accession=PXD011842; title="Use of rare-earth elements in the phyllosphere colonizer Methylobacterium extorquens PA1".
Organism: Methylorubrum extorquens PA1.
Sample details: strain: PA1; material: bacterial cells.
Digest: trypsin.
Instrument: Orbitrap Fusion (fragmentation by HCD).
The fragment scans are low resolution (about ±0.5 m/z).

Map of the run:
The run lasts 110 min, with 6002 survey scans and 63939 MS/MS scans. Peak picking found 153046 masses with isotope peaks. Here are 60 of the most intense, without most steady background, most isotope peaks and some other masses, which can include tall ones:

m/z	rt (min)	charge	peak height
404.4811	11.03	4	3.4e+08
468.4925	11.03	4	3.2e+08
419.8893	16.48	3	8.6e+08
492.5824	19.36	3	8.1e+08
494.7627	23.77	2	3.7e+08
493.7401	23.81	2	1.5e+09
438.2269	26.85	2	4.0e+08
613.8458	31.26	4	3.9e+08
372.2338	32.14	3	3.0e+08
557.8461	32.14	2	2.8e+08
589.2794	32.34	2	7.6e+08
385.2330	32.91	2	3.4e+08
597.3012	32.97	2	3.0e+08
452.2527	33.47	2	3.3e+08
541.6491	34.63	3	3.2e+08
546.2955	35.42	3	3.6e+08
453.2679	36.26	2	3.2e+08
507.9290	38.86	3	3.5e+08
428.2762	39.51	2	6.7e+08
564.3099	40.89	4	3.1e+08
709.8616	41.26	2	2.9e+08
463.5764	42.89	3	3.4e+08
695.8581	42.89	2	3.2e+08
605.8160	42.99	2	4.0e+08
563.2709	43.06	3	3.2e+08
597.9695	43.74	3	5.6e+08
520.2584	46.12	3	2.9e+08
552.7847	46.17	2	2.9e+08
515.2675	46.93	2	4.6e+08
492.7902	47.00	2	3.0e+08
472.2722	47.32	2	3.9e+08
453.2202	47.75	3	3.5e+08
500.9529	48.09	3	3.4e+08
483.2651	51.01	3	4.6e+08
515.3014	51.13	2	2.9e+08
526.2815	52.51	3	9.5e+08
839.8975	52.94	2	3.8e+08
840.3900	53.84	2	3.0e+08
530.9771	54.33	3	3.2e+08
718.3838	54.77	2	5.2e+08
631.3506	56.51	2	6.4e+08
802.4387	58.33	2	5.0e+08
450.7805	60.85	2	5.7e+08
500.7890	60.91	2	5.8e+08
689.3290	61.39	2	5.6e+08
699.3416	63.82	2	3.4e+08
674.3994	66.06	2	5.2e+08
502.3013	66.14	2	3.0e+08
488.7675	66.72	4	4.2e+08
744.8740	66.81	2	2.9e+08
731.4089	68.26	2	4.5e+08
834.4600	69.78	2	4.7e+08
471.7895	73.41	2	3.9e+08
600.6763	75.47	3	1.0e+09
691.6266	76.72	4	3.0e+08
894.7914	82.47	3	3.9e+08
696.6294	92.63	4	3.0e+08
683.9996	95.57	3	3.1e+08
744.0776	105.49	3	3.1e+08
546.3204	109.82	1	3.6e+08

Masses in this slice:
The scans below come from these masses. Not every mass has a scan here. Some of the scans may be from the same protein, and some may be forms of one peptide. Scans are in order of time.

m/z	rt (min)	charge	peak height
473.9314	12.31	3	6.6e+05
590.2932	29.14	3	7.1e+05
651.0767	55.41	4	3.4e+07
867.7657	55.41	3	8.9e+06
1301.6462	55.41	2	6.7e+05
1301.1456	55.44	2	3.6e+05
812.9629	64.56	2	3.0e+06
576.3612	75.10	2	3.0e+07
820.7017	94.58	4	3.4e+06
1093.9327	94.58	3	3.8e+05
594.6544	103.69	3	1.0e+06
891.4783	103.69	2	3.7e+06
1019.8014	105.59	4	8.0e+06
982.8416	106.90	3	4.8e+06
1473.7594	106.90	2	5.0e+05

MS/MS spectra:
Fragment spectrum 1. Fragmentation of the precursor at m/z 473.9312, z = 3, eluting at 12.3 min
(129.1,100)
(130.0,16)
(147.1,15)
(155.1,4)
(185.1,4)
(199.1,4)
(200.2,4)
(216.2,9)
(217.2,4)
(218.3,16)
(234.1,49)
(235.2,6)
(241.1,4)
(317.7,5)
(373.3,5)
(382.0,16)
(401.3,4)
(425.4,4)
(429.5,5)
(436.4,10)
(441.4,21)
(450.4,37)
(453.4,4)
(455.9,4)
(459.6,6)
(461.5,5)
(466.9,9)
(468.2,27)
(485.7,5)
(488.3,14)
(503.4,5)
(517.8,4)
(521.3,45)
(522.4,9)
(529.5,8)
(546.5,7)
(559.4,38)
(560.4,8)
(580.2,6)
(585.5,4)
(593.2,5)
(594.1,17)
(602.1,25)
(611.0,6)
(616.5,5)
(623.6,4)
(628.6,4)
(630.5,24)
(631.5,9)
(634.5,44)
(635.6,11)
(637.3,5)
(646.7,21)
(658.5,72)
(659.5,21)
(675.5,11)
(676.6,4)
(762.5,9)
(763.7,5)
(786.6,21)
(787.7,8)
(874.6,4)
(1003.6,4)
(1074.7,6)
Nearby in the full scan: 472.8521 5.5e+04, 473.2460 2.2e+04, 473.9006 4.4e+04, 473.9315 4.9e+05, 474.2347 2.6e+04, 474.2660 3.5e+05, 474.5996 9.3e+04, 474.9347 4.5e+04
Matches:
1) TRTEAVKIASESK: 99%
Source protein: Regulatory protein PhyR (phyR, A0A1S1P885, Methylorubrum extorquens)
Ion assignments: [(129.1, "y1-H2O"), (147.1, "y1"), (216.2, "y2-H2O"), (234.1, "y2"), (317.7, "y6^2"), (382.0, "y7^2"), (441.4, "b8-H2O^2"), (450.4, "y4 or b8^2"), (466.9, "y9^2"), (468.2, "precursor-H2O^3"), (488.3, "b4"), (503.4, "y5-H2O"), (521.3, "y5"), (522.4, "y5 iso1"), (529.5, "b10^2"), (559.4, "b5"), (560.4, "b5 iso1"), (594.1, "b11^2"), (634.5, "y6"), (635.6, "y6 iso1"), (637.3, "b12^2"), (658.5, "b6"), (659.5, "b6 iso1"), (762.5, "y7"), (763.7, "y7 iso1"), (786.6, "b7"), (787.7, "b7 iso1")]

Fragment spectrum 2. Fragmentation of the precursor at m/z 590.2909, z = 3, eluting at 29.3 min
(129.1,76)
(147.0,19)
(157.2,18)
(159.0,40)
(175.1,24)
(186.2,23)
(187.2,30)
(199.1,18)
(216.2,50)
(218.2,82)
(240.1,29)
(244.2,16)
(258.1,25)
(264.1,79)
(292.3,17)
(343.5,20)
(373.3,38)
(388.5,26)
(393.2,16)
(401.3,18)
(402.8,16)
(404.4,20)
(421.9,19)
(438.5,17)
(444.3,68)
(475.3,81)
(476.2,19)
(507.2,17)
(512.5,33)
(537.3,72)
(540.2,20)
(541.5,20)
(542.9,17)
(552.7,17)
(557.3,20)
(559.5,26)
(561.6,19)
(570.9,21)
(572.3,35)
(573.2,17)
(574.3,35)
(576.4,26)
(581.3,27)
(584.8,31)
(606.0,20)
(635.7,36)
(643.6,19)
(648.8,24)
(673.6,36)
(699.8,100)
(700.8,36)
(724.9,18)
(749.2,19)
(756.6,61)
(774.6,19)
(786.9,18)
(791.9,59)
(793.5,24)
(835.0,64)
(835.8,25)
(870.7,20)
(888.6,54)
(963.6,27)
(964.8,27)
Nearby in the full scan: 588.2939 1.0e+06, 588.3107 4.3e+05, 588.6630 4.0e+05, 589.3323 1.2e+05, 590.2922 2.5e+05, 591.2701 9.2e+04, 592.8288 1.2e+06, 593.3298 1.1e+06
Matches: no peptide assigned

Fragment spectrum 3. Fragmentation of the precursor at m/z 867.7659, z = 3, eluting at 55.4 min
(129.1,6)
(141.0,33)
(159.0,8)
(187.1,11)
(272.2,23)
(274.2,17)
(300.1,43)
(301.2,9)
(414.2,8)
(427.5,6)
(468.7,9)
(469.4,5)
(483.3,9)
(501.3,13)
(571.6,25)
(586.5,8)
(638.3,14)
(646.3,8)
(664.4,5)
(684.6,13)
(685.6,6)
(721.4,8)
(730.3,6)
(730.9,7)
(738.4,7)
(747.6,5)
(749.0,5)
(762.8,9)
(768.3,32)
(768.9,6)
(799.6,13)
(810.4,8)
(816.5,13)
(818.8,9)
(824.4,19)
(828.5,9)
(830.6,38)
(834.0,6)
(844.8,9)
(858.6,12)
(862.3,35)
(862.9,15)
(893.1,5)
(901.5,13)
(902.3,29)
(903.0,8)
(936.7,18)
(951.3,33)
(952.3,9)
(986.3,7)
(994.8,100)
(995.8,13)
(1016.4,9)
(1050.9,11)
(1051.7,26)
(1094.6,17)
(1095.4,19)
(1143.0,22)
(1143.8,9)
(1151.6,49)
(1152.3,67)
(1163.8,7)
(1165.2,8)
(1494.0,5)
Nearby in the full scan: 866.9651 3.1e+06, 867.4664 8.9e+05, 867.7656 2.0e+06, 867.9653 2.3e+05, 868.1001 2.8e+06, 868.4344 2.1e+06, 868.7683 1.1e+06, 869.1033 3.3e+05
Matches:
1) IWNSLSVNGHSDQVQHDLPAEVR: 99%
Source protein: Regulatory protein PhyR (phyR, A0A1S1P885, Methylorubrum extorquens)
Ion assignments: [(159.0, "immonium W"), (272.2, "a2"), (274.2, "y2"), (300.1, "b2"), (414.2, "b3"), (483.3, "b4-H2O"), (501.3, "b4"), (571.6, "y5"), (586.5, "a5"), (646.3, "y11^2"), (684.6, "y6"), (685.6, "y6 iso1"), (730.3, "y20^3"), (738.4, "y13-H2O^2"), (747.6, "y13^2"), (768.3, "y21^3"), (799.6, "y7"), (844.8, "y15^2"), (901.5, "y16^2"), (902.3, "b16^2"), (936.7, "y8"), (951.3, "y17^2"), (994.8, "y18^2"), (1016.4, "b18^2"), (1050.9, "y19^2"), (1094.6, "y20^2"), (1143.0, "y21-H2O^2 or y21-NH3^2"), (1151.6, "y21^2"), (1163.8, "y10"), (1494.0, "y13")]

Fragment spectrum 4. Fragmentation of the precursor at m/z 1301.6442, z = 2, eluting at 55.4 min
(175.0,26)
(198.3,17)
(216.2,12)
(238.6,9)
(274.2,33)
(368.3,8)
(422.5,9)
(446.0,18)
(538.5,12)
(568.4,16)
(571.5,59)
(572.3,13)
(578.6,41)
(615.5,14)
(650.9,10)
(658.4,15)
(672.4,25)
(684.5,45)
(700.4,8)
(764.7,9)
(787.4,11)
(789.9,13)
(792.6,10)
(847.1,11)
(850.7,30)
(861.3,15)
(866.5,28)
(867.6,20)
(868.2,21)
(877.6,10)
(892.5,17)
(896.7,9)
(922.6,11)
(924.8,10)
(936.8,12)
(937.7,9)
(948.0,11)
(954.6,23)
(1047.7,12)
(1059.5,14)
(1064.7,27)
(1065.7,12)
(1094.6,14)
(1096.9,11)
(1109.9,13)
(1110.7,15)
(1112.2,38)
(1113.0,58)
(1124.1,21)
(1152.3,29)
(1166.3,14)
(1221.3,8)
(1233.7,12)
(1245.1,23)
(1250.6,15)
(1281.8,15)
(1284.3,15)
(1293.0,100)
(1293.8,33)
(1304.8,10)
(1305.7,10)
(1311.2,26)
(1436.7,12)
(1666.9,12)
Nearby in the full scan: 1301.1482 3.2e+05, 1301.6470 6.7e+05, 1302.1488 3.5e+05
Matches:
1) IWN[Deamidated]SLSVNGHSDQVQHDLPAEVR: 45%
2) IWNSLSVN[Deamidated]GHSDQVQHDLPAEVR: 15%
3) IWNSLSVNGHSDQVQHDLPAEVR as its M+1 isotope: 5%
Source protein: Regulatory protein PhyR (phyR, A0A1S1P885, Methylorubrum extorquens), if the peptide is right
Ion assignments (first sequence): [(175.0, "y1"), (274.2, "y2"), (571.5, "y5"), (572.3, "y5 iso1"), (615.5, "b5"), (684.5, "y6"), (936.8, "y8"), (937.7, "y8 iso1"), (954.6, "b9-H2O"), (1064.7, "y9"), (1065.7, "y9 iso1"), (1094.6, "y20^2"), (1152.3, "y21^2"), (1245.1, "y22^2"), (1293.0, "precursor-H2O^2"), (1666.9, "b15")]

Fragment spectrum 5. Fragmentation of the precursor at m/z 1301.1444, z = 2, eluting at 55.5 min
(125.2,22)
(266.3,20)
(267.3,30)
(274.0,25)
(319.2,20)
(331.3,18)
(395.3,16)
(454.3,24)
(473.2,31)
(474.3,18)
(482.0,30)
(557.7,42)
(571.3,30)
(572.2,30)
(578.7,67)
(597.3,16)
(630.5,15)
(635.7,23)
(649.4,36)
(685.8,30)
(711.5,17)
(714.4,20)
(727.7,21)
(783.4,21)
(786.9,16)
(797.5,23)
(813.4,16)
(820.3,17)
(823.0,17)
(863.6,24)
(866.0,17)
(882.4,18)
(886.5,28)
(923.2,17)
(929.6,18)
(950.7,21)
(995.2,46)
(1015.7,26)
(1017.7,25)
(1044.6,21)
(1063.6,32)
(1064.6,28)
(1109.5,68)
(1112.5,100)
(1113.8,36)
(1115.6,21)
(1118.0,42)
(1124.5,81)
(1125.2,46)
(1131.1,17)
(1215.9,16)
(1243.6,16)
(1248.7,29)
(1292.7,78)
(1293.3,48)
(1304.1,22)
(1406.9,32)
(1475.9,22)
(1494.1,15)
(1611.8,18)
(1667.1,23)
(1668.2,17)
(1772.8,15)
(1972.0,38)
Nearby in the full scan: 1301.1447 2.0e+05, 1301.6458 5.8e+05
Matches:
1) IWNSLSVNGHSDQVQHDLPAEVR: 90%
Source protein: Regulatory protein PhyR (phyR, A0A1S1P885, Methylorubrum extorquens)
Ion assignments: [(274.0, "y2"), (473.2, "a4"), (571.3, "y5"), (597.3, "b5-NH3"), (783.4, "b7-NH3"), (886.5, "a8"), (1406.9, "y12"), (1475.9, "y13-H2O")]

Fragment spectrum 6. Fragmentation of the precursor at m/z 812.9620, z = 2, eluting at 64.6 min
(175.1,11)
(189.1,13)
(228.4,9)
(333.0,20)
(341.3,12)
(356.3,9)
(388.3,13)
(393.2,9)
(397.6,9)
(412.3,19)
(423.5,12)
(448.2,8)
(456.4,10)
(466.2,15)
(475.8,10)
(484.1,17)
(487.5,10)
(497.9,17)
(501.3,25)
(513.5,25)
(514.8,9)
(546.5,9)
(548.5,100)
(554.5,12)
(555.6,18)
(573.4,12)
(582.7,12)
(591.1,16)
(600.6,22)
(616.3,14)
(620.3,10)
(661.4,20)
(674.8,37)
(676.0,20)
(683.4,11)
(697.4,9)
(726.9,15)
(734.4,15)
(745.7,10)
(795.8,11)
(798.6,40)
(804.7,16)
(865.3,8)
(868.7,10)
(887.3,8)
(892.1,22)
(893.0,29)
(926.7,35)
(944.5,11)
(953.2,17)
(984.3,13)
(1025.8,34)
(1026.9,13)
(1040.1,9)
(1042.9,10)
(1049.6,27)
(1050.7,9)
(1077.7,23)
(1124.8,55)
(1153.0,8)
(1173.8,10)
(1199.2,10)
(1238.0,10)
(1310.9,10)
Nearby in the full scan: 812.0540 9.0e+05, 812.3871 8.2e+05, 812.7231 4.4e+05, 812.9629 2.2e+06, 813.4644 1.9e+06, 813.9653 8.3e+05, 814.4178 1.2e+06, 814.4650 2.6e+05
Matches:
1) STAQLVVQHLPYLR: 99%
Source protein: Regulatory protein PhyR (phyR, A0A1S1P885, Methylorubrum extorquens)
Ion assignments: [(175.1, "y1"), (189.1, "b2"), (388.3, "b4"), (501.3, "b5"), (513.5, "y8^2"), (548.5, "y4"), (600.6, "b6"), (661.4, "y5"), (798.6, "y6"), (926.7, "y7"), (1025.8, "y8"), (1026.9, "y8 iso1"), (1077.7, "b10"), (1124.8, "y9"), (1238.0, "y10")]

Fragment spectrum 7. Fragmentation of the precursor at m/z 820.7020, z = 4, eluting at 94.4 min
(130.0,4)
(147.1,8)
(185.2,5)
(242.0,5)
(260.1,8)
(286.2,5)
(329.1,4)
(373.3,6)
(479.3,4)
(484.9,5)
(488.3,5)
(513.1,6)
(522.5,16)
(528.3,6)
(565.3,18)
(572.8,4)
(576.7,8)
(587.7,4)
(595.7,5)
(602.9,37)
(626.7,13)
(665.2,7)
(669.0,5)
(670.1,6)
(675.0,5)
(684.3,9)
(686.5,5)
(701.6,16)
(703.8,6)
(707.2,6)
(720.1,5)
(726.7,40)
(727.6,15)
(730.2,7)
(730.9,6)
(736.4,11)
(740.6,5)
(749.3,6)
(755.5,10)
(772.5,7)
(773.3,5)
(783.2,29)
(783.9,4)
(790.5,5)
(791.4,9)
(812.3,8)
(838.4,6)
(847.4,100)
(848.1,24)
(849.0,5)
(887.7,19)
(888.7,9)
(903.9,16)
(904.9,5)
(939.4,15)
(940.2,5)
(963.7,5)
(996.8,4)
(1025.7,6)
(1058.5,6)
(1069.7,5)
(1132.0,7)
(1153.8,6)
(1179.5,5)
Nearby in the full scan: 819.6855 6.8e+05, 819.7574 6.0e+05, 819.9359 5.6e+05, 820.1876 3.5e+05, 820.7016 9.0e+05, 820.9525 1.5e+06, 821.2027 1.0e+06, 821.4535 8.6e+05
Matches:
1) IASESKRPGLILADIQLADGSSGLDAVNDLLK: 99%
Source protein: Regulatory protein PhyR (phyR, A0A1S1P885, Methylorubrum extorquens)
Ion assignments: [(147.1, "y1"), (185.2, "b2"), (260.1, "y2"), (373.3, "y3"), (565.3, "b16^3"), (602.9, "b17^3"), (626.7, "b18^3"), (669.0, "b13^2"), (701.6, "y6"), (726.7, "b14^2"), (755.5, "b7-NH3 or y7-NH3"), (783.2, "b15^2"), (847.4, "b16^2"), (887.7, "y8"), (888.7, "y8 iso1"), (903.9, "b17^2"), (939.4, "b18^2"), (996.8, "b19^2")]

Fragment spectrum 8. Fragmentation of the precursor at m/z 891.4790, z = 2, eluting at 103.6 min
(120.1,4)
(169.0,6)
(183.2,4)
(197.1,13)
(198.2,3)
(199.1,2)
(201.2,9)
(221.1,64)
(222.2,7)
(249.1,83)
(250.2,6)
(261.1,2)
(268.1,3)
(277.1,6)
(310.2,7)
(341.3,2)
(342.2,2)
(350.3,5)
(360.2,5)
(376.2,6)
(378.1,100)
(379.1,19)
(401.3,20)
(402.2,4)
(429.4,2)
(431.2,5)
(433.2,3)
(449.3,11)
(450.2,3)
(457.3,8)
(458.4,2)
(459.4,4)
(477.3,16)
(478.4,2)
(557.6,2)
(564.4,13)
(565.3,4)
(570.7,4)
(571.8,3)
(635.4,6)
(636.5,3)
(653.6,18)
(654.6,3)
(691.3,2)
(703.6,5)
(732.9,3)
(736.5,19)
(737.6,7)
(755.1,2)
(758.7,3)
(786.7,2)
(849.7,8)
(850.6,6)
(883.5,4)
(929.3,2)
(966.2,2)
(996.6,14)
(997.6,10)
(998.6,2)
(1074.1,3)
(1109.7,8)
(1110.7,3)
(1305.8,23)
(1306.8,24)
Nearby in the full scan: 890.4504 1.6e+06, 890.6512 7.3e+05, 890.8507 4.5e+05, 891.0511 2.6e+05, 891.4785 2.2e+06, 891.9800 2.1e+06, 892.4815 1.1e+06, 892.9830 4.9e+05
Matches:
1) TFEVPVIFITAYPER: 99%
Source protein: Regulatory protein PhyR (phyR, A0A1S1P885, Methylorubrum extorquens)
Ion assignments: [(120.1, "immonium F"), (221.1, "a2"), (249.1, "b2"), (350.3, "a3"), (360.2, "b3-H2O"), (378.1, "b3"), (379.1, "b3 iso1"), (401.3, "y3"), (402.2, "y3 iso1"), (449.3, "a4"), (459.4, "b4-H2O"), (477.3, "b4"), (478.4, "b4 iso1"), (564.4, "y4"), (565.3, "y4 iso1"), (635.4, "y5"), (636.5, "y5 iso1"), (653.6, "y11^2"), (736.5, "y6"), (737.6, "y6 iso1"), (996.6, "y8"), (997.6, "y8 iso1"), (1109.7, "y9"), (1110.7, "y9 iso1"), (1305.8, "y11")]

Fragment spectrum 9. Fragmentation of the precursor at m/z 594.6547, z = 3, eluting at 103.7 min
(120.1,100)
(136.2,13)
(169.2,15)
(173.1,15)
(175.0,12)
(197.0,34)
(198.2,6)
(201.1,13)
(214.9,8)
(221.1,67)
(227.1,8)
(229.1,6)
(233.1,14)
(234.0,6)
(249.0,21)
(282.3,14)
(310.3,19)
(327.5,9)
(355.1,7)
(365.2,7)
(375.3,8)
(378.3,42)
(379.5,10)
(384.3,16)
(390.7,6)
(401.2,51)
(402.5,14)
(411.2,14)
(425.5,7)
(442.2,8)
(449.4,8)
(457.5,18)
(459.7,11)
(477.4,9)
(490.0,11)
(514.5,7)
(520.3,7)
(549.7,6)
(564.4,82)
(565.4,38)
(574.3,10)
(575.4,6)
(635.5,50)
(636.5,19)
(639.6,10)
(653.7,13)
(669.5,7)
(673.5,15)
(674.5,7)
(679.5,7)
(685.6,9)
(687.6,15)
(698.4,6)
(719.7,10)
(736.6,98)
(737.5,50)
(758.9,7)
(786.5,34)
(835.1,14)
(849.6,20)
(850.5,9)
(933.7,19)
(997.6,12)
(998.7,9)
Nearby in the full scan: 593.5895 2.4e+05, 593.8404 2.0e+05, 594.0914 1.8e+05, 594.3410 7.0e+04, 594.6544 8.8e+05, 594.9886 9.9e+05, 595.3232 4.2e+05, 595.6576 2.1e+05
The same neutral mass as scan 8, at another charge and at about the same time. Recurring here: scan 8's b3, b4, y3, y4, y5, y6 and y11^2.
Matches:
1) TFEVPVIFITAYPER: 99%
Source protein: Regulatory protein PhyR (phyR, A0A1S1P885, Methylorubrum extorquens)
Ion assignments: [(120.1, "immonium F"), (136.2, "immonium Y"), (378.3, "b3"), (384.3, "y3-NH3"), (401.2, "y3"), (425.5, "y7^2"), (449.4, "a4"), (477.4, "b4"), (490.0, "y8-H2O^2"), (564.4, "y4"), (565.4, "y4 iso1"), (574.3, "b5 or b10^2"), (635.5, "y5"), (636.5, "y5 iso1"), (653.7, "y11^2"), (673.5, "b6"), (674.5, "b6 iso1"), (736.6, "y6"), (737.5, "y6 iso1"), (786.5, "b7"), (849.6, "y7"), (850.5, "y7 iso1"), (933.7, "b8")]

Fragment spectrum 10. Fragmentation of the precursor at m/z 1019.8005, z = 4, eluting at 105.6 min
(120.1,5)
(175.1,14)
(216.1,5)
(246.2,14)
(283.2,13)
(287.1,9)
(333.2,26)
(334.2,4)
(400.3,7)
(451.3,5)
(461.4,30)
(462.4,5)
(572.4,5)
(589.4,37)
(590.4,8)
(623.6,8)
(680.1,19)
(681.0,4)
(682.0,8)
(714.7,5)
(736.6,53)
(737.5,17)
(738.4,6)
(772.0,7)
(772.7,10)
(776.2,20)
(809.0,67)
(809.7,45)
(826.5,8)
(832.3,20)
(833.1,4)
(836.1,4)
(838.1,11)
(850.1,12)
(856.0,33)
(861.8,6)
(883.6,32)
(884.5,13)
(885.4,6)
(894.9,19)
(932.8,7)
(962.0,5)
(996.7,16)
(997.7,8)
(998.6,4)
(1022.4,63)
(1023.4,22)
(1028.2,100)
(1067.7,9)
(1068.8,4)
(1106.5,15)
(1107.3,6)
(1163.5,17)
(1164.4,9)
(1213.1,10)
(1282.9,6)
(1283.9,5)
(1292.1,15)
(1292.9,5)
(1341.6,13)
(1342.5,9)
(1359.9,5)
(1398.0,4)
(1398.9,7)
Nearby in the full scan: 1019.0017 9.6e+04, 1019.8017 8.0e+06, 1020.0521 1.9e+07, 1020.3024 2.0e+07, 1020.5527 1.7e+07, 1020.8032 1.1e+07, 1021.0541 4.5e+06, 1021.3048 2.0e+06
Matches:
1) FLTGERPEPAFLIAKPFQPANVSAVISQALFFQQSAR: 99%
Source protein: Regulatory protein PhyR (phyR, A0A1S1P885, Methylorubrum extorquens)
Ion assignments: [(175.1, "y1"), (246.2, "y2"), (333.2, "y3"), (461.4, "y4"), (462.4, "y4 iso1"), (572.4, "y5-NH3"), (589.4, "y5"), (590.4, "y5 iso1"), (623.6, "b11^2"), (680.1, "b12^2"), (736.6, "y6"), (737.5, "y6 iso1"), (772.0, "b14^2"), (776.2, "b21^3"), (809.0, "b22^3"), (836.1, "b15^2"), (838.1, "b23^3"), (883.6, "y7"), (884.5, "y7 iso1"), (894.9, "b25^3"), (996.7, "y8"), (997.7, "y8 iso1"), (1022.4, "b18^2"), (1067.7, "y9"), (1068.8, "y9 iso1"), (1106.5, "b20^2"), (1163.5, "b21^2 or b32^3"), (1213.1, "b22^2"), (1292.1, "b24^2"), (1341.6, "b25^2"), (1359.9, "y25^2"), (1398.0, "b26^2")]

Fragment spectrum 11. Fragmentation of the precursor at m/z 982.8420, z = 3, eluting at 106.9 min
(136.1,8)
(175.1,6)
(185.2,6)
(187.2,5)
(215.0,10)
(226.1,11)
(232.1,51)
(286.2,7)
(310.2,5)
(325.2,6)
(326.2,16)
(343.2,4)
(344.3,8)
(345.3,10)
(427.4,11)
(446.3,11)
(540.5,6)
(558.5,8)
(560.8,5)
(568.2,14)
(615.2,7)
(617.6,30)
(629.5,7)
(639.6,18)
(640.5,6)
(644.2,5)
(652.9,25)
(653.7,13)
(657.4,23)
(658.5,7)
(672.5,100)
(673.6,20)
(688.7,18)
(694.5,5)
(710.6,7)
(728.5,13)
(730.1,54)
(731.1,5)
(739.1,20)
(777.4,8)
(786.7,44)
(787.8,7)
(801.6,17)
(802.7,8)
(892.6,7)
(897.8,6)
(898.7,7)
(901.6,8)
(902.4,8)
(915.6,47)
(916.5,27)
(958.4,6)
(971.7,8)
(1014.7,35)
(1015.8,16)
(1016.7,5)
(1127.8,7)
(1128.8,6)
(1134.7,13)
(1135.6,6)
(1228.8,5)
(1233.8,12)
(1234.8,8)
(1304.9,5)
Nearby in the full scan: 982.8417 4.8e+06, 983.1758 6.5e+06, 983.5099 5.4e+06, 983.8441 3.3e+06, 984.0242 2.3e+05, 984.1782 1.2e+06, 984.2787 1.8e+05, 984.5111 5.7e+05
Matches:
1) ALTGSQVAGDAYVAATLETLVNEPETLGR: 99%
Source protein: Regulatory protein PhyR (phyR, A0A1S1P885, Methylorubrum extorquens)
Ion assignments: [(136.1, "immonium Y"), (175.1, "y1"), (185.2, "b2"), (232.1, "y2"), (286.2, "b3"), (343.2, "b4"), (345.3, "y3"), (446.3, "y4"), (540.5, "b6-H2O"), (615.2, "y11^2"), (617.6, "b13^2"), (629.5, "a7"), (639.6, "b7-H2O"), (652.9, "b14^2"), (657.4, "b7"), (658.5, "b7 iso1"), (672.5, "y6"), (673.6, "y6 iso1"), (688.7, "b15^2"), (710.6, "b8-H2O"), (728.5, "b8"), (730.1, "b16-H2O^2"), (739.1, "b16^2"), (786.7, "y14^2"), (801.6, "y7"), (802.7, "y7 iso1"), (901.6, "b19-H2O^2"), (915.6, "y8"), (916.5, "y8 iso1"), (971.7, "b11"), (1014.7, "y9"), (1015.8, "y9 iso1"), (1127.8, "y10"), (1128.8, "y10 iso1"), (1134.7, "b12"), (1135.6, "b12 iso1"), (1228.8, "y11"), (1233.8, "b13"), (1234.8, "b13 iso1"), (1304.9, "b14")]

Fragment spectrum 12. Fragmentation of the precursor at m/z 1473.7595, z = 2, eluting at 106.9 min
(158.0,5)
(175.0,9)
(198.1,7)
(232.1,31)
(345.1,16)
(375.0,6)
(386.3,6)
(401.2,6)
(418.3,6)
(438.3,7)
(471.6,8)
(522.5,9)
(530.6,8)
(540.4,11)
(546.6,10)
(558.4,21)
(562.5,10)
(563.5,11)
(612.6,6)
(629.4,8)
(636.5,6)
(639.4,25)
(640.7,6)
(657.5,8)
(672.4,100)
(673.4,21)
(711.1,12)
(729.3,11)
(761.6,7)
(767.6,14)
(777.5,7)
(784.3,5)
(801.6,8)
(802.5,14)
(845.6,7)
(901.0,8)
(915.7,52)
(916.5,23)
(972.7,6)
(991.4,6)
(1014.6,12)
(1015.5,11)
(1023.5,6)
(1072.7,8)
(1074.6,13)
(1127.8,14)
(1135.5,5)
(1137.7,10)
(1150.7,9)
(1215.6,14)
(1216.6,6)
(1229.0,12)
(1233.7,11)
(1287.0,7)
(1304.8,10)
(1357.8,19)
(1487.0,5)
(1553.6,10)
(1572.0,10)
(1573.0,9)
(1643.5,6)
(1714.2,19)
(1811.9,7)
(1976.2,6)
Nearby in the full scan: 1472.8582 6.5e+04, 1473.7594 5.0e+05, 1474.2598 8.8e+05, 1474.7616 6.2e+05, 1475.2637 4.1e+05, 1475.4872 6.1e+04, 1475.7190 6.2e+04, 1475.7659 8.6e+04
The same neutral mass as scan 11, in a different charge state and at about the same time. Recurring here: scan 11's y2, y3, y6, y7, y8, y9, y10 and y11.
Matches:
1) ALTGSQVAGDAYVAATLETLVNEPETLGR: 99%
Source protein: Regulatory protein PhyR (phyR, A0A1S1P885, Methylorubrum extorquens)
Ion assignments: [(175.0, "y1"), (232.1, "y2"), (345.1, "y3"), (530.6, "a6"), (540.4, "b6-H2O"), (558.4, "b6"), (629.4, "a7"), (639.4, "b7-H2O"), (657.5, "b7"), (672.4, "y6"), (673.4, "y6 iso1"), (767.6, "b9-H2O"), (777.5, "y14-H2O^2"), (801.6, "y7"), (915.7, "y8"), (916.5, "y8 iso1"), (1014.6, "y9"), (1072.7, "y20-H2O^2"), (1127.8, "y10"), (1215.6, "b13-H2O"), (1229.0, "y11"), (1233.7, "b13"), (1304.8, "b14"), (1357.8, "y12"), (1572.0, "y14"), (1573.0, "y14 iso1"), (1714.2, "y16"), (1976.2, "y18")]

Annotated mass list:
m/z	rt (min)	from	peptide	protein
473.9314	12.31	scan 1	TRTEAVKIASESK	phyR
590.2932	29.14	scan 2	unknown	-
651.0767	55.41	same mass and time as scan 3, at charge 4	IWNSLSVNGHSDQVQHDLPAEVR	phyR
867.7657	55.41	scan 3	IWNSLSVNGHSDQVQHDLPAEVR	phyR
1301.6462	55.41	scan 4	IWN[Deamidated]SLSVNGHSDQVQHDLPAEVR (only a guess)	phyR, if the peptide is right
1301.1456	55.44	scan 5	IWNSLSVNGHSDQVQHDLPAEVR	phyR
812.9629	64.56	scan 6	STAQLVVQHLPYLR	phyR
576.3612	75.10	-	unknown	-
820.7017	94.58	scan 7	IASESKRPGLILADIQLADGSSGLDAVNDLLK	phyR
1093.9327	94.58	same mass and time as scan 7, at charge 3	IASESKRPGLILADIQLADGSSGLDAVNDLLK	phyR
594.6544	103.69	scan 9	TFEVPVIFITAYPER	phyR
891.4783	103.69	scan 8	TFEVPVIFITAYPER	phyR
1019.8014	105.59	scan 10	FLTGERPEPAFLIAKPFQPANVSAVISQALFFQQSAR	phyR
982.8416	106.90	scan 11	ALTGSQVAGDAYVAATLETLVNEPETLGR	phyR
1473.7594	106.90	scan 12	ALTGSQVAGDAYVAATLETLVNEPETLGR	phyR

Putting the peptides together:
- Scans 1, 3, 5, 6, 7, 8, 9, 10, 11 and 12: 7 peptides of Regulatory protein PhyR (phyR, A0A1S1P885, Methylorubrum extorquens). These scans cover residues 2-15, 20-48, 63-85 and 170-260 of its 267 residues. Scan 4 may belong here too.